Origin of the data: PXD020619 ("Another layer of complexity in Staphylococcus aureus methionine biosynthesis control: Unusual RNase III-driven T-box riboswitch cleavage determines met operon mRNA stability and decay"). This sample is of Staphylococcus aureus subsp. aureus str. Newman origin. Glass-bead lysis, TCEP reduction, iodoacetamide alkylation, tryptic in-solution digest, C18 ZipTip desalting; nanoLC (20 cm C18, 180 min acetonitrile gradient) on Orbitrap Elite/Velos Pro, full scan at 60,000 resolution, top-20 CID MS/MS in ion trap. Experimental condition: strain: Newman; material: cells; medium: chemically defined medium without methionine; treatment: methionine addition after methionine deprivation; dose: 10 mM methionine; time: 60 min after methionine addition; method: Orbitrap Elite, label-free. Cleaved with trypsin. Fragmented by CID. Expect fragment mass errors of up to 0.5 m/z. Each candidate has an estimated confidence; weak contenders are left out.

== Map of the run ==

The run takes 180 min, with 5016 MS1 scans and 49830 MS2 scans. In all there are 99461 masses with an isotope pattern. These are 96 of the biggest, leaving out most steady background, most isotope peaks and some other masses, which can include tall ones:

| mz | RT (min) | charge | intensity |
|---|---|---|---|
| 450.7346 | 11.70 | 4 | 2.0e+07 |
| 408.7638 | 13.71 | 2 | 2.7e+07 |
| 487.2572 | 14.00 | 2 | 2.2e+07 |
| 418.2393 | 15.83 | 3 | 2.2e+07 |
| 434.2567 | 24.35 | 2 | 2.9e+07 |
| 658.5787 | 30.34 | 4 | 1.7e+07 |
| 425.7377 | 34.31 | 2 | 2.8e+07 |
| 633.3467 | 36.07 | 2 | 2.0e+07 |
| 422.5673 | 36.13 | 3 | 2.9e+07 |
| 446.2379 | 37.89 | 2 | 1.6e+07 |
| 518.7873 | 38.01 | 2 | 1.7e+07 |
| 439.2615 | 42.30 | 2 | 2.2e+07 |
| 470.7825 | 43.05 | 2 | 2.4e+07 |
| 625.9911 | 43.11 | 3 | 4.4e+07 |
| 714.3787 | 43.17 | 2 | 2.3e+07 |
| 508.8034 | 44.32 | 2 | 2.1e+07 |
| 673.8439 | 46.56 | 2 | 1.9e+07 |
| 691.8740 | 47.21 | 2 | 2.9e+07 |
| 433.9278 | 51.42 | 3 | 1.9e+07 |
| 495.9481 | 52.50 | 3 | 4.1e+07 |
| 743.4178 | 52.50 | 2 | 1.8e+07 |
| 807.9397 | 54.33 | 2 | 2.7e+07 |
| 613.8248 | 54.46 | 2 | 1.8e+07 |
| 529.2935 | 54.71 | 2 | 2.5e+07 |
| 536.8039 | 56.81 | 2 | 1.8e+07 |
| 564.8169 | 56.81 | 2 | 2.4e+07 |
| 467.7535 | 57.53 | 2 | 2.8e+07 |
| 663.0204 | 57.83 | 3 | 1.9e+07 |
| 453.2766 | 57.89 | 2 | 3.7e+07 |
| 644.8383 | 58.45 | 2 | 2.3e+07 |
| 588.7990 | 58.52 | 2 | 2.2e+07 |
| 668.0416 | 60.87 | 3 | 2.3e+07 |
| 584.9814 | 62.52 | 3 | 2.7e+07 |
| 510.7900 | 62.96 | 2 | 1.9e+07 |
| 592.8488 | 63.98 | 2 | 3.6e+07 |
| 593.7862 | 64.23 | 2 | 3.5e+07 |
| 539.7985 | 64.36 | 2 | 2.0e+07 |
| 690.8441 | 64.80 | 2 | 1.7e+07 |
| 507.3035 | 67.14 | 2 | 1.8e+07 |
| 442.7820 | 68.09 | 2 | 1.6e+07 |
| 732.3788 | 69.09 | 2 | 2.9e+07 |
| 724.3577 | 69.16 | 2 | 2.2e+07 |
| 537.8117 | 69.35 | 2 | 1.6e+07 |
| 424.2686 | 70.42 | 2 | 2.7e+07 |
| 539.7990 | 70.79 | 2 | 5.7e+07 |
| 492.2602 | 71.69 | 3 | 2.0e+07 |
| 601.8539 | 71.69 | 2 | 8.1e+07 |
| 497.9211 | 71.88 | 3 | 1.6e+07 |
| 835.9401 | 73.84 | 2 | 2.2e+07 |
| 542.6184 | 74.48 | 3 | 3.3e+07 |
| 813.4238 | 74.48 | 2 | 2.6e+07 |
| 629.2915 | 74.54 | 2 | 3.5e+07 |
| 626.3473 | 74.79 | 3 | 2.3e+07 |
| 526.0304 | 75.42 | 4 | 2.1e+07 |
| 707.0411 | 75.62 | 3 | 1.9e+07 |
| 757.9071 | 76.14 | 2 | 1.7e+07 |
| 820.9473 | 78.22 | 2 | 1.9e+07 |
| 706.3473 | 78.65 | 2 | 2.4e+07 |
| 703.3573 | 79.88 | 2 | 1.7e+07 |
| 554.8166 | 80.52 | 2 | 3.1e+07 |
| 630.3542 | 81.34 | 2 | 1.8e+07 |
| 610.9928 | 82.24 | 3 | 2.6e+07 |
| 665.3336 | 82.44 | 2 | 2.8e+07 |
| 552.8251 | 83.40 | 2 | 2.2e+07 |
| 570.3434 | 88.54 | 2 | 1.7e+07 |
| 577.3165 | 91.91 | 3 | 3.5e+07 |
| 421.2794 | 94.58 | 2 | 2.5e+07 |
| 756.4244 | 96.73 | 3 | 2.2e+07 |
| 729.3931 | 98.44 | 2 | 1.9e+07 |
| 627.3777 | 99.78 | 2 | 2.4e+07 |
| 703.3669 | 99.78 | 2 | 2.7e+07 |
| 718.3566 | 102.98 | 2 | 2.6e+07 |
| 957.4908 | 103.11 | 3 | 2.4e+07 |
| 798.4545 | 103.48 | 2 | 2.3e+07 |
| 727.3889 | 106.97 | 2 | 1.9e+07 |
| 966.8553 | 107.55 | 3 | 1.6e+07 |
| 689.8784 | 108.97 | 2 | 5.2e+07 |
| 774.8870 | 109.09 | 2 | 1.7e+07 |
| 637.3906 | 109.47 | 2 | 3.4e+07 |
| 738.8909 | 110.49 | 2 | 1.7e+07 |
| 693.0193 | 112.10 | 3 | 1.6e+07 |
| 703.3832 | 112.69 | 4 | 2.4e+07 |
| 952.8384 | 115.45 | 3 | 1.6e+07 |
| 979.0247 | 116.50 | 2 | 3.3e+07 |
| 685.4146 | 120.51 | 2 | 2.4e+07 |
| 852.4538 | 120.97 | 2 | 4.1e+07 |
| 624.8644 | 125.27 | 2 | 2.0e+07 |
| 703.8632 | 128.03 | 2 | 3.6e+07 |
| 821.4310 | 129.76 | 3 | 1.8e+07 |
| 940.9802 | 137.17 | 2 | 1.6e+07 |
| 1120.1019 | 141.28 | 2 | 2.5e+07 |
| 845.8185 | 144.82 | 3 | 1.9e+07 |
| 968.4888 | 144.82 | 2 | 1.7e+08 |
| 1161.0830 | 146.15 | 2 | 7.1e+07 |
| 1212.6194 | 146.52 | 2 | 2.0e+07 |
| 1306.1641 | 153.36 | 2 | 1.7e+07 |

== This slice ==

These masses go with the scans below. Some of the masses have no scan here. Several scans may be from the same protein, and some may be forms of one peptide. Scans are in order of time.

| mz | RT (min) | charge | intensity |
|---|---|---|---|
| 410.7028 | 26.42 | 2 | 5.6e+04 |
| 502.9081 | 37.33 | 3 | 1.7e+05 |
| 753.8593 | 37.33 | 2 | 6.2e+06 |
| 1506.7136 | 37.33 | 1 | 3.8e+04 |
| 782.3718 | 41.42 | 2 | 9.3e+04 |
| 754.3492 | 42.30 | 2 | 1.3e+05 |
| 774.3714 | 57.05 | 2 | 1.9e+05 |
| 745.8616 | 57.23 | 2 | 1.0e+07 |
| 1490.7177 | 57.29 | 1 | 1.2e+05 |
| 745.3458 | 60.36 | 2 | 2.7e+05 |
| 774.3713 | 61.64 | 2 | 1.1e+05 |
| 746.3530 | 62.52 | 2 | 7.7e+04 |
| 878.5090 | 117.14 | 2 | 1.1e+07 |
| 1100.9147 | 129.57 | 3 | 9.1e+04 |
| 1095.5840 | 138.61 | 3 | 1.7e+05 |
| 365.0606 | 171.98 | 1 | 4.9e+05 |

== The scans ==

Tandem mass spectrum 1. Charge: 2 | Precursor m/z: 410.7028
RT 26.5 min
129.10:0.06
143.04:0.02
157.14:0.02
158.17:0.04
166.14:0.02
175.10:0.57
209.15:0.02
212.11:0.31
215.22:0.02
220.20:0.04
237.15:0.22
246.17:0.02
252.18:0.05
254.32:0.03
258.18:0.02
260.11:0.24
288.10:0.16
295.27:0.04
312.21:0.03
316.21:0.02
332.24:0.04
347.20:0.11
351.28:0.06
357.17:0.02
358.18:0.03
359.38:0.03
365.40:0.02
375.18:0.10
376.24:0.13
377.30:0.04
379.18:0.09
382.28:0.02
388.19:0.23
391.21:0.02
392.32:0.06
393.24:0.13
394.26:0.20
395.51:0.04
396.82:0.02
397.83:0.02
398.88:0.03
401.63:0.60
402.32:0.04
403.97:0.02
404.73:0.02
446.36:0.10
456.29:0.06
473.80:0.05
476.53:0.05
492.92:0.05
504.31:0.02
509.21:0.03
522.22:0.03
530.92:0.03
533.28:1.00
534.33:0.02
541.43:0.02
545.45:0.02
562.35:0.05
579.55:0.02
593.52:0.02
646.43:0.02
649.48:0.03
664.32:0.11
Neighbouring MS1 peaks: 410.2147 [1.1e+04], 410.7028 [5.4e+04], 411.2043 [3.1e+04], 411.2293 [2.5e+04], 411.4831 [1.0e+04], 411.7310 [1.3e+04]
Fragment matches: [(175.10, "y1+ +R"), (446.36, "y4+ +VGD"), (533.28, "y5+ +S"), (664.32, "y6+ +M"), (288.10, "b2+ +[+57.0215]-VM"), (375.18, "b3+ +S"), (158.17, "y1-NH3+"), (456.29, "b4-H2O+"), (129.10, "a1+"), (260.11, "a2+"), (347.20, "y3+ or a3+"), (401.63, "p-H2O++"), (534.33, "y5+ M+1")]
Assignment: [+57.0215]-VMSVGDR
Confidence: high

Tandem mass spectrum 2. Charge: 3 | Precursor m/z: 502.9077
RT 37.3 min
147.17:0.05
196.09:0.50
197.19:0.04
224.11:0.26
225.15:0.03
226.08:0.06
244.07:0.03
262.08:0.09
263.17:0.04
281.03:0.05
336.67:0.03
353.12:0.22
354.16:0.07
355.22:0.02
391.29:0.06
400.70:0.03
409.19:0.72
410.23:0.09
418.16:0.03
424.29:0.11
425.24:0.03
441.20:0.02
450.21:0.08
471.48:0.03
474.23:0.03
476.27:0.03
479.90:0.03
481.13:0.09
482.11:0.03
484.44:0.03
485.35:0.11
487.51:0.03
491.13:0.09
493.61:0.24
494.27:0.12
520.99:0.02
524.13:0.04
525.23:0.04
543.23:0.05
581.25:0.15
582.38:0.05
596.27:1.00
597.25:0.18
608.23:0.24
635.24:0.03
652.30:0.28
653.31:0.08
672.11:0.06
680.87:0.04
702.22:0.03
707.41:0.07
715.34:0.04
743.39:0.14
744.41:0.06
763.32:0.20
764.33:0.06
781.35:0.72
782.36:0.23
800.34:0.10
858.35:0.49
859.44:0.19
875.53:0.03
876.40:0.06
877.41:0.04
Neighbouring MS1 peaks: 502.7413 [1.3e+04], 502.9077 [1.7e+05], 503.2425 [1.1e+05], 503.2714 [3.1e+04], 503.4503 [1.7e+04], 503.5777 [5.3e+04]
Fragment matches: [(147.17, "y1+ +K"), (494.27, "y4+ +EAM[+15.9949]"), (608.23, "y5+ +N"), (707.41, "y6+ +V"), (418.16, "y7++ +Q"), (244.07, "b2+ +QD"), (543.23, "b5+ +VTV"), (336.67, "b6++ +E"), (800.34, "b7+ +Q"), (400.70, "b7++"), (450.21, "b8++ +V"), (476.27, "y4-H2O+"), (409.19, "y7-H2O++"), (226.08, "b2-H2O+")]
Assignment: QDVTVEQVNEAM[+15.9949]K
Confidence: very high

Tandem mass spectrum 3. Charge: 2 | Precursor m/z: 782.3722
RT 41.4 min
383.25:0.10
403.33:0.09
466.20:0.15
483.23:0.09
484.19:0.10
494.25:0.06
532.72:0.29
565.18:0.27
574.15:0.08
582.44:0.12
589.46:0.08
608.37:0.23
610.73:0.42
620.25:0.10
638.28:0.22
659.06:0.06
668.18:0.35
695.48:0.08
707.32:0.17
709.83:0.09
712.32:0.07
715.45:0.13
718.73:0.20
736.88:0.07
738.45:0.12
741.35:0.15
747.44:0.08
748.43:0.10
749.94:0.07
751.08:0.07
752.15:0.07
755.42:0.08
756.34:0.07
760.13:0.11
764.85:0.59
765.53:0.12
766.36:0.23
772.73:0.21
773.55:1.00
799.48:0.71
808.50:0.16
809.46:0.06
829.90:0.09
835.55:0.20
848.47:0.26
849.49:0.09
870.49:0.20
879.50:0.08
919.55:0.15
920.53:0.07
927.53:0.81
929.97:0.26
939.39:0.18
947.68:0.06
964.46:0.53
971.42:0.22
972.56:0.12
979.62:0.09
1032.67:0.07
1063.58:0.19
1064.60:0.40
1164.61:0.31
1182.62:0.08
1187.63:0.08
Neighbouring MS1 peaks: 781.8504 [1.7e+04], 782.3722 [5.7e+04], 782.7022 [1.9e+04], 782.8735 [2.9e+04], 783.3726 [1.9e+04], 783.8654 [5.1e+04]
Fragment matches: [(494.25, "y4+"), (608.37, "y5+ +N"), (707.32, "y6+ +V"), (835.55, "y7+ +Q"), (964.46, "y8+ +E"), (1063.58, "y9+ +V"), (1164.61, "y10+ +T"), (383.25, "b3-NH3+"), (483.23, "b4-H2O+"), (484.19, "b4-NH3+"), (582.44, "b5-H2O+"), (712.32, "b6-NH3+"), (1182.62, "b10-NH3+"), (773.55, "p-H2O++")]
Assignment: QD[+57.0215]VTVEQVNEAM[+15.9949]K
Confidence: low
Other possibilities: [+57.0215]-QDVTVEQVNEAM[+15.9949]K, very low
Localization is not certain.

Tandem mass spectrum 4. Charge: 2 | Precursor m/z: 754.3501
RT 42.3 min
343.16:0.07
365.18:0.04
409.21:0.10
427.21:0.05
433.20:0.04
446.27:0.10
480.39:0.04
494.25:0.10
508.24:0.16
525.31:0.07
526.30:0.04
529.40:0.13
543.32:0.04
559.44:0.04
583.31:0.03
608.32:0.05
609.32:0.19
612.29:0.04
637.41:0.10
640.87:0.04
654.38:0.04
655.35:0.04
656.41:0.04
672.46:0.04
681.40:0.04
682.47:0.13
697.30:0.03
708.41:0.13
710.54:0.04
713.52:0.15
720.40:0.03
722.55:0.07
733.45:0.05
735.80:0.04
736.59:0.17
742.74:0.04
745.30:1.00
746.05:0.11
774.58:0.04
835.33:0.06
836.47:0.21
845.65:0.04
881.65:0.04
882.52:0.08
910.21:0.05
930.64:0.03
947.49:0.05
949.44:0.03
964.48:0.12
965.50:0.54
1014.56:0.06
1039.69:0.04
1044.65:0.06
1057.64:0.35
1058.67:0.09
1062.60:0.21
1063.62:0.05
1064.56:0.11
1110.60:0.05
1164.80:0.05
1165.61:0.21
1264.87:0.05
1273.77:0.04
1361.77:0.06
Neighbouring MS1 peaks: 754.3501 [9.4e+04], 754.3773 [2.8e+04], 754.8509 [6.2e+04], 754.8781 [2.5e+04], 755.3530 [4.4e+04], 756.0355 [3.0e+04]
Fragment matches: [(365.18, "y3+ +AM[+15.9949]K"), (494.25, "y4+ +E"), (609.32, "y5+ +N[+0.9840]"), (708.41, "y6+ +V"), (836.47, "y7+ +Q"), (965.50, "y8+ +E"), (1064.56, "y9+ +V"), (1165.61, "y10+ +T"), (583.31, "y10++"), (343.16, "b3+ +QDV"), (543.32, "b5+ +TV"), (672.46, "b6+ +E"), (1014.56, "b9+ +QVN[+0.9840]"), (947.49, "y8-H2O+"), (427.21, "b4-NH3+"), (525.31, "b5-H2O+"), (654.38, "b6-H2O+"), (655.35, "b6-NH3+"), (882.52, "b8-NH3+"), (745.30, "p-H2O++")]
Assignment: QDVTVEQVN[+0.9840]EAM[+15.9949]K
Confidence: very high

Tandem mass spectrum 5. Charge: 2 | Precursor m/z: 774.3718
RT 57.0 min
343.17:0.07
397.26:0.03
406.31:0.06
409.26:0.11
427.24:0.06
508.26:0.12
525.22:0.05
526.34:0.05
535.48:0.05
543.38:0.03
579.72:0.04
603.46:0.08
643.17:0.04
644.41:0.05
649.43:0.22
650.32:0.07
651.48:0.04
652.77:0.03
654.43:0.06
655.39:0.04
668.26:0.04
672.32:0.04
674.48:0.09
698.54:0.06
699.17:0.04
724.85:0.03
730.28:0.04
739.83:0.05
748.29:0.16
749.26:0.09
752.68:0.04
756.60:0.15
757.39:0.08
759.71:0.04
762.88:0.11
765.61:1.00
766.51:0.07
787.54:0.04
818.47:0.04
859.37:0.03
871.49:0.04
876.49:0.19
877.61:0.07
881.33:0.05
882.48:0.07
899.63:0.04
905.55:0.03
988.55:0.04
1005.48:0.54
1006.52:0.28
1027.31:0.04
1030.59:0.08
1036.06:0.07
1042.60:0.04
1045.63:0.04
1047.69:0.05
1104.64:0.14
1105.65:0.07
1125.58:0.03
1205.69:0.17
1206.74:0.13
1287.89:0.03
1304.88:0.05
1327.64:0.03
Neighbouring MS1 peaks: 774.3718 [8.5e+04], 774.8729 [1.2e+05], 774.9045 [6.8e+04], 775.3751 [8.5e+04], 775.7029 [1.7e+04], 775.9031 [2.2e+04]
Fragment matches: [(406.31, "y3+ +AMK[+57.0215]"), (649.43, "y5+ +NE"), (748.29, "y6+ +V"), (876.49, "y7+ +Q"), (1005.48, "y8+ +E"), (1104.64, "y9+ +V"), (1205.69, "y10+ +T"), (603.46, "y10++"), (343.17, "b3+ +QDV"), (543.38, "b5+ +TV"), (672.32, "b6+ +E"), (899.63, "b8+ +QV"), (859.37, "y7-NH3+"), (988.55, "y8-NH3+"), (427.24, "b4-NH3+"), (654.43, "b6-H2O+"), (882.48, "b8-NH3+"), (1125.58, "b10-NH3+"), (1327.64, "b12-NH3+"), (871.49, "a8+"), (765.61, "p-H2O++"), (650.32, "y5+ M+1"), (749.26, "y6+ M+1"), (877.61, "y7+ M+1"), (1006.52, "y8+ M+1"), (1105.65, "y9+ M+1"), (1206.74, "y10+ M+1")]
Assignment: QDVTVEQVNEAMK[+57.0215]
Confidence: low
Other possibilities: QDVTVEQVNEAM[+57.0215]K, very low
Localization is not certain.

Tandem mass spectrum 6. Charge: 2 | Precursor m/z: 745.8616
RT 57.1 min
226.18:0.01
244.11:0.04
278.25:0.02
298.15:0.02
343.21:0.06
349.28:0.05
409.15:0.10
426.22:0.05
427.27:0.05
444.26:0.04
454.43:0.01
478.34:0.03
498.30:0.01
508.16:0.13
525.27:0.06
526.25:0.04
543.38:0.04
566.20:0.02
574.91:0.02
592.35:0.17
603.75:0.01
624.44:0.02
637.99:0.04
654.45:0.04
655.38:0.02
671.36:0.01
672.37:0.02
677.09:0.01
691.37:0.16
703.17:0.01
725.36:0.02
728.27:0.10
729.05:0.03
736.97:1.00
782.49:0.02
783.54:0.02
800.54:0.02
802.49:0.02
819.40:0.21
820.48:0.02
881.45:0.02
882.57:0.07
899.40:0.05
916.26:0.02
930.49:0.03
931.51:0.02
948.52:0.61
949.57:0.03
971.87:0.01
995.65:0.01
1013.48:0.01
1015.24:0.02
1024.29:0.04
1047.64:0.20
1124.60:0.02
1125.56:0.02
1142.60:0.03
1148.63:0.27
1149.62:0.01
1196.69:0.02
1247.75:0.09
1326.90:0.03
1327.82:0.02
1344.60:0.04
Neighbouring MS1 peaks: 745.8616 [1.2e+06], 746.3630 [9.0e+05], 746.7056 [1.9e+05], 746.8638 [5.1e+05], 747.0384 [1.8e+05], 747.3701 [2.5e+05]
Compared with scan 2, the neutral mass is about 15.99 Da lighter. Recurring here: scan 2's b2+, b5+ and b7+. Shifted by that mass: scan 2's y4+ to 478.34, y5+ to 592.35, y6+ to 691.37.
Fragment matches: [(278.25, "y2+ +MK"), (349.28, "y3+ +A"), (478.34, "y4+ +E"), (592.35, "y5+ +N"), (691.37, "y6+ +V"), (819.40, "y7+ +Q"), (948.52, "y8+ +E"), (1047.64, "y9+ +V"), (1148.63, "y10+ +T"), (574.91, "y10++"), (1247.75, "y11+ +V"), (244.11, "b2+ +QD"), (343.21, "b3+ +V"), (444.26, "b4+ +T"), (543.38, "b5+ +V"), (672.37, "b6+ +E"), (800.54, "b7+ +Q"), (899.40, "b8+ +V"), (1142.60, "b10+ +NE"), (1344.60, "b12+ +AM"), (802.49, "y7-NH3+"), (930.49, "y8-H2O+"), (226.18, "b2-H2O+"), (426.22, "b4-H2O+"), (525.27, "b5-H2O+"), (654.45, "b6-H2O+"), (881.45, "b8-H2O+"), (882.57, "b8-NH3+"), (1124.60, "b10-H2O+"), (1125.56, "b10-NH3+"), (736.97, "p-H2O++"), (820.48, "y7+ M+1"), (949.57, "y8+ M+1"), (1149.62, "y10+ M+1")]
Assignment: QDVTVEQVNEAMK
Confidence: very high

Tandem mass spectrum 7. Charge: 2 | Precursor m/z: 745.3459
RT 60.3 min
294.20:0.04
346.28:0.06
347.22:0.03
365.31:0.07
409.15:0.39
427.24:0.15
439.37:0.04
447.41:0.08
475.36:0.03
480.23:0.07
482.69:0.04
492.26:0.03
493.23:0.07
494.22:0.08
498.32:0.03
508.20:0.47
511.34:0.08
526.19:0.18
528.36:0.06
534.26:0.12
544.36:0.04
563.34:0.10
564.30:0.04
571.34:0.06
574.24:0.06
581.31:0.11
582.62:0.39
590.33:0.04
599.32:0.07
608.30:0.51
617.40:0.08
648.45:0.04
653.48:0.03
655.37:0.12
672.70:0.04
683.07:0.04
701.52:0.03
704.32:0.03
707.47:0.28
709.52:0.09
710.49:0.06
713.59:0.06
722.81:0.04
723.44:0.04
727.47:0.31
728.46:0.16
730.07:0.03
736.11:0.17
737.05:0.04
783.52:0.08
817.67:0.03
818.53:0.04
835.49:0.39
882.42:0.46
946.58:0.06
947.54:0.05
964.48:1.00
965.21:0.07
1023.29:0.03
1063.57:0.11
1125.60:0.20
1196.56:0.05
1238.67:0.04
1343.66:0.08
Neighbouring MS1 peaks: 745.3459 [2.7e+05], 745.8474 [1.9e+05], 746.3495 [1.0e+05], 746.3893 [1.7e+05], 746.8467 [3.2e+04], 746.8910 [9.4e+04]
Compared with scan 2, the neutral mass is about 17.02 Da lighter. Recurring here: scan 2's y4+, y5+ and y6+. Moved by the same mass: that scan's b5+ to 526.19, b7+ to 783.52.
Fragment matches: [(294.20, "y2+ +M[+15.9949]K"), (365.31, "y3+ +A"), (494.22, "y4+ +E"), (608.30, "y5+ +N"), (707.47, "y6+ +V"), (835.49, "y7+ +Q"), (964.48, "y8+ +E"), (1063.57, "y9+ +V"), (582.62, "y10++ +T"), (427.24, "b4+"), (526.19, "b5+ +V"), (655.37, "b6+ +E"), (783.52, "b7+ +Q"), (882.42, "b8+ +V"), (1125.60, "b10+ +NE"), (1196.56, "b11+ +A"), (1343.66, "b12+ +M[+15.9949]"), (590.33, "y5-H2O+"), (409.15, "b4-H2O+"), (508.20, "b5-H2O+"), (498.32, "a5+"), (736.11, "p-H2O++")]
Assignment: [-17.0265]-QDVTVEQVNEAM[+15.9949]K
Confidence: very high

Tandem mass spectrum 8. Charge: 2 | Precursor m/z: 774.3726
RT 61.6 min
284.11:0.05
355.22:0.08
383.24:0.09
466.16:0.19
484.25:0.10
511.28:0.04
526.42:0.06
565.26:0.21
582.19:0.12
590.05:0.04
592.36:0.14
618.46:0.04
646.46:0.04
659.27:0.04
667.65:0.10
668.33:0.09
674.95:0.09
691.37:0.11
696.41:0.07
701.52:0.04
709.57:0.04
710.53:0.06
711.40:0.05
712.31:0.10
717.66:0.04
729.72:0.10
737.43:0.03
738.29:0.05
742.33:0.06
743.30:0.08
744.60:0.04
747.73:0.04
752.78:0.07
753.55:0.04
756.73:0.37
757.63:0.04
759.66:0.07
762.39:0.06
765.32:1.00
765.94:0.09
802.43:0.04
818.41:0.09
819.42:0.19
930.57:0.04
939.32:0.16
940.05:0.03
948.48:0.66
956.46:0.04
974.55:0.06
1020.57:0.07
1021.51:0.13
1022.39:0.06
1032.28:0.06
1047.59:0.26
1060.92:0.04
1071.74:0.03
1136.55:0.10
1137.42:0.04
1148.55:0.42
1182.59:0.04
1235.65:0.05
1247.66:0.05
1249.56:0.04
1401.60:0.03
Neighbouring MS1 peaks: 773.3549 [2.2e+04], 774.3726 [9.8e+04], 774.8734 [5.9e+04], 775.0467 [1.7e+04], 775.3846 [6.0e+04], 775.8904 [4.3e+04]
Fragment matches: [(592.36, "y5+"), (691.37, "y6+ +V"), (819.42, "y7+ +Q"), (948.48, "y8+ +E"), (1047.59, "y9+ +V"), (1148.55, "y10+ +T"), (1247.66, "y11+ +V"), (710.53, "y12++ +D[+57.0215]"), (956.46, "b8+"), (802.43, "y7-NH3+"), (930.57, "y8-H2O+"), (284.11, "b2-NH3+"), (383.24, "b3-NH3+"), (484.25, "b4-NH3+"), (582.19, "b5-H2O+"), (712.31, "b6-NH3+"), (1182.59, "b10-NH3+"), (765.32, "p-H2O++")]
Assignment: QD[+57.0215]VTVEQVNEAMK
Confidence: low
Other possibilities: [+57.0215]-QDVTVEQVNEAMK, very low
Localization is not certain.

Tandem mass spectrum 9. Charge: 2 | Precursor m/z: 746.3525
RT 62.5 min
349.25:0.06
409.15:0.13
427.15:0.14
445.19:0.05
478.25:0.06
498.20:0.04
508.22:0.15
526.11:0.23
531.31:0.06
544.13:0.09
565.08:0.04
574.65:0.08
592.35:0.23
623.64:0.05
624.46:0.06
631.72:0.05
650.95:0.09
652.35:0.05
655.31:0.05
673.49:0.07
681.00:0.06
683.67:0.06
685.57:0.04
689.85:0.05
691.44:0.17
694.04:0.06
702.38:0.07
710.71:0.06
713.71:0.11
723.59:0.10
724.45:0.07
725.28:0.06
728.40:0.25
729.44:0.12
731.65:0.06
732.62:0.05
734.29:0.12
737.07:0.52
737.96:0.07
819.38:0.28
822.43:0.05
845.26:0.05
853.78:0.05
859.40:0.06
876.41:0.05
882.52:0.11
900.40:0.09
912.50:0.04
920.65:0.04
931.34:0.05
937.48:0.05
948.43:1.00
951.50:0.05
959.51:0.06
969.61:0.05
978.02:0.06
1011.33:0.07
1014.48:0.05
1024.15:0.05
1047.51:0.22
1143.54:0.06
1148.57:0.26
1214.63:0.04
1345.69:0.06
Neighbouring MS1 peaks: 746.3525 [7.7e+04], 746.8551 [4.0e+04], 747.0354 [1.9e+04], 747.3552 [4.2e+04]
Compared with scan 6, the neutral mass is about 0.98 Da heavier. Shared peaks include that scan's y3+, y4+, y5+, y6+, y7+, y8+, y9+ and y10+.
Fragment matches: [(349.25, "y3+ +AMK"), (478.25, "y4+ +E"), (592.35, "y5+ +N"), (691.44, "y6+ +V"), (819.38, "y7+ +Q"), (948.43, "y8+ +E"), (1047.51, "y9+ +V"), (1148.57, "y10+ +T"), (624.46, "y11++ +V"), (445.19, "b4+"), (544.13, "b5+ +V"), (900.40, "b8+ +EQV"), (1014.48, "b9+ +N"), (1143.54, "b10+ +E"), (1214.63, "b11+ +A"), (931.34, "y8-NH3+"), (427.15, "b4-H2O+"), (526.11, "b5-H2O+"), (655.31, "b6-H2O+"), (882.52, "b8-H2O+"), (737.07, "p-H2O++")]
Assignment: Q[+0.9840]DVTVEQVNEAMK
Confidence: very high

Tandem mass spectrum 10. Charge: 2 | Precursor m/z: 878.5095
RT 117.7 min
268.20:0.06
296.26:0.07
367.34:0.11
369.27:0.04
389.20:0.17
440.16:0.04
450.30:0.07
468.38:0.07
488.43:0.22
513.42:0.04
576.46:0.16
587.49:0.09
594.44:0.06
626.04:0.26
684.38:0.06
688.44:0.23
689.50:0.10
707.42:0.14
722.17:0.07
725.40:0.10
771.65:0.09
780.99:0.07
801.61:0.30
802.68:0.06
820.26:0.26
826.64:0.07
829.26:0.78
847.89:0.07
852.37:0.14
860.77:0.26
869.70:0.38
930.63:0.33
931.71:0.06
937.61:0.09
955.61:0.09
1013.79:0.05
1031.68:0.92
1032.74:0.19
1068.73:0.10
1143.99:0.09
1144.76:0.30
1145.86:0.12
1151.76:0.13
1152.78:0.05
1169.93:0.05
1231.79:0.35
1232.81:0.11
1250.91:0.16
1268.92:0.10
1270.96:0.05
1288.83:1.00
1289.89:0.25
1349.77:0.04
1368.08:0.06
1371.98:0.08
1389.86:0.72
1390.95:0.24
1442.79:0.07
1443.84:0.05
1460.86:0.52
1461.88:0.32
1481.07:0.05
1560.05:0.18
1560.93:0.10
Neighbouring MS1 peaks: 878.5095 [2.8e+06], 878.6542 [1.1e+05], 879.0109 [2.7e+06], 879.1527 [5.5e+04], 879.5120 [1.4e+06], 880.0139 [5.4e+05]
Fragment matches: [(389.20, "y3+ +LEK"), (488.43, "y4+ +V"), (587.49, "y5+ +V"), (688.44, "y6+ +T"), (801.61, "y7+ +L"), (930.63, "y8+ +E"), (1031.68, "y9+ +T"), (1144.76, "y10+ +L"), (1231.79, "y11+ +S"), (1288.83, "y12+ +G"), (1389.86, "y13+ +T"), (1460.86, "y14+ +A"), (1560.05, "y15+ +V"), (829.26, "y16++ +P"), (296.26, "b3+ +VPV"), (367.34, "b4+ +A"), (468.38, "b5+ +T"), (725.40, "b8+ +GSL"), (826.64, "b9+ +T"), (955.61, "b10+ +E"), (1068.73, "b11+ +L"), (1268.92, "b13+ +TV"), (1481.07, "b15+ +VL"), (1013.79, "y9-H2O+"), (1442.79, "y14-H2O+"), (722.17, "y14-H2O++"), (771.65, "y15-H2O++"), (820.26, "y16-H2O++"), (450.30, "b5-H2O+"), (594.44, "b7-H2O+"), (707.42, "b8-H2O+"), (937.61, "b10-H2O+"), (1151.76, "b12-H2O+"), (1349.77, "b14-H2O+"), (268.20, "a3+"), (869.70, "p-H2O++"), (689.50, "y6+ M+1"), (802.68, "y7+ M+1"), (931.71, "y8+ M+1"), (1032.74, "y9+ M+1"), (1145.86, "y10+ M+1"), (1152.78, "b12-H2O+ M+1"), (1232.81, "y11+ M+1"), (1289.89, "y12+ M+1"), (1390.95, "y13+ M+1"), (1461.88, "y14+ M+1"), (1560.93, "y15+ M+1")]
Assignment: VPVATGSLTELTVVLEK
Confidence: very high

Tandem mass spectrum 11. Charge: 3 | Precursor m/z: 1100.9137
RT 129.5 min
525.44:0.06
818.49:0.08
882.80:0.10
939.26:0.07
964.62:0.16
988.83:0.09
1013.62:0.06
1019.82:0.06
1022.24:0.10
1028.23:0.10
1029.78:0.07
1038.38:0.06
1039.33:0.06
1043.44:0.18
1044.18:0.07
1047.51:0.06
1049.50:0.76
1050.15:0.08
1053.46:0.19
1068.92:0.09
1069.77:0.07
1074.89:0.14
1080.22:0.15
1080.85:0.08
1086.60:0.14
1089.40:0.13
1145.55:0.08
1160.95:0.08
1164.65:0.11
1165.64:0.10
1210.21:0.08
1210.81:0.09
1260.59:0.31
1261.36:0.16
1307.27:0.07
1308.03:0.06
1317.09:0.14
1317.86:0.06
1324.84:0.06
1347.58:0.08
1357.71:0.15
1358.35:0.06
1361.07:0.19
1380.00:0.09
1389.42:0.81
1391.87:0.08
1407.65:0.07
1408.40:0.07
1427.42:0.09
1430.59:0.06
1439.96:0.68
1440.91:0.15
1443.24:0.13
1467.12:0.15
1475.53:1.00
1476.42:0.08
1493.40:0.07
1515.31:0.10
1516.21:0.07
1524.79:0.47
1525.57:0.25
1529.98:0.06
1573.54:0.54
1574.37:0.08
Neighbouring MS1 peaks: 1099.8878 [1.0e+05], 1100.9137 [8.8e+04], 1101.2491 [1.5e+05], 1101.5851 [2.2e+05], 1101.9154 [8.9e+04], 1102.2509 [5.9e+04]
Fragment matches: [(964.62, "y8+"), (1164.65, "y10+ +TV"), (882.80, "y15++"), (939.26, "y16++ +L"), (988.83, "y17++ +V"), (1038.38, "y18++ +V"), (1260.59, "y22++"), (1317.09, "y23++ +L"), (1524.79, "y28++"), (525.44, "b5+"), (1019.82, "b19++"), (1068.92, "b20++ +V"), (1347.58, "b25++"), (1515.31, "y28-H2O++")]
Assignment: [+57.0215]-VPVATGSLTELTVVLEKQDVTVEQVNEAM[+15.9949]K
Confidence: very low

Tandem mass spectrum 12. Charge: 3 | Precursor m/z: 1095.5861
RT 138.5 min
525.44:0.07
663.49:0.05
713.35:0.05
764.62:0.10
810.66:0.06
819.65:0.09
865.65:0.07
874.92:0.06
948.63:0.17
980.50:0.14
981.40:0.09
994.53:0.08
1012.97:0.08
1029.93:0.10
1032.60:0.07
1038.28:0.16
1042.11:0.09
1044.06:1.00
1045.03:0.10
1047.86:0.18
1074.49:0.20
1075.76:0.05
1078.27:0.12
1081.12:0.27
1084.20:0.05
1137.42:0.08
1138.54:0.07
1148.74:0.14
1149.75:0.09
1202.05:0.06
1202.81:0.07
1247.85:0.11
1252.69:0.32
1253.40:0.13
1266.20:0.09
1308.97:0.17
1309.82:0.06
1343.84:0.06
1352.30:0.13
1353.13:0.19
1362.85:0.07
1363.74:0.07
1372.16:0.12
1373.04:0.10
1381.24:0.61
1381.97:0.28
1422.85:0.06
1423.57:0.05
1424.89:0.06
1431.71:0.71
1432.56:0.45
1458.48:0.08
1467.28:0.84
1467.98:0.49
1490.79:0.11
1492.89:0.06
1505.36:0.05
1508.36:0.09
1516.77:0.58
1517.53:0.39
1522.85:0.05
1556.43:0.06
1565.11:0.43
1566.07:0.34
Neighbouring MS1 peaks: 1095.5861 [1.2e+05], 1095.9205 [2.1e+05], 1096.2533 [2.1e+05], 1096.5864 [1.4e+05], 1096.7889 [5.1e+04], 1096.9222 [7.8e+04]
Against scan 6, this peptide measures about 1794.03 Da heavier. Shared peaks include scan 6's y7+, y8+, y9+, y10+ and y11+.
Fragment matches: [(819.65, "y7+"), (948.63, "y8+ +E"), (1047.86, "y9+ +V"), (1148.74, "y10+ +T"), (1247.85, "y11+ +V"), (1362.85, "y12+ +D"), (1490.79, "y13+ +Q"), (874.92, "y15++ +EK"), (980.50, "y17++ +VL"), (1137.42, "y20++ +LTV"), (1202.05, "y21++ +E"), (1308.97, "y23++ +LT"), (1352.30, "y24++ +S"), (1431.71, "y26++ +TG"), (1516.77, "y28++ +VA"), (1565.11, "y29++ +P"), (525.44, "b5+"), (1424.89, "b14+"), (764.62, "b8-H2O+"), (994.53, "b10-H2O+"), (1149.75, "y10+ M+1"), (1363.74, "y12+ M+1")]
Assignment: [+57.0215]-VPVATGSLTELTVVLEKQDVTVEQVNEAMK
Confidence: high

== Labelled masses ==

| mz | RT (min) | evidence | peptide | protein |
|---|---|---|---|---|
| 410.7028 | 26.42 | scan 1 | [+57.0215]-VMSVGDR | gapA |
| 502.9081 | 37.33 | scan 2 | QDVTVEQVNEAM[+15.9949]K | gapA |
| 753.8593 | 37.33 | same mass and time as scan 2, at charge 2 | QDVTVEQVNEAM[+15.9949]K | gapA |
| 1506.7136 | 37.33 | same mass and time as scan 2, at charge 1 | QDVTVEQVNEAM[+15.9949]K | gapA |
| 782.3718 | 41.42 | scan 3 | QD[+57.0215]VTVEQVNEAM[+15.9949]K (only a guess) | gapA, if the peptide is right |
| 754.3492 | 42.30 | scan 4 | QDVTVEQVN[+0.9840]EAM[+15.9949]K | gapA |
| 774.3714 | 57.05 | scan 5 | QDVTVEQVNEAMK[+57.0215] (only a guess) | gapA, if the peptide is right |
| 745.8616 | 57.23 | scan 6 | QDVTVEQVNEAMK | gapA |
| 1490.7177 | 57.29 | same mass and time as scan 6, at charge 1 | QDVTVEQVNEAMK | gapA |
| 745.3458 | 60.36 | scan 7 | [-17.0265]-QDVTVEQVNEAM[+15.9949]K | gapA |
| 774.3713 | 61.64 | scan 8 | QD[+57.0215]VTVEQVNEAMK (only a guess) | gapA, if the peptide is right |
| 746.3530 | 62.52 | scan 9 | Q[+0.9840]DVTVEQVNEAMK | gapA |
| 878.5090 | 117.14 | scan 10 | VPVATGSLTELTVVLEK | gapA |
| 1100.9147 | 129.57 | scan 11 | [+57.0215]-VPVATGSLTELTVVLEKQDVTVEQVNEAM[+15.9949]K (only a guess) | gapA, if the peptide is right |
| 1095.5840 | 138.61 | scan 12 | [+57.0215]-VPVATGSLTELTVVLEKQDVTVEQVNEAMK | gapA |
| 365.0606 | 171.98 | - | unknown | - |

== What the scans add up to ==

- Scans 1, 2, 4, 6, 7, 9, 10 and 12: 4 peptides of Glyceraldehyde-3-phosphate dehydrogenase (gapA, P0A038). These scans cover residues 235-264 and 299-305 of its 336 residues. Scans 3, 5, 8 and 11 may belong here too.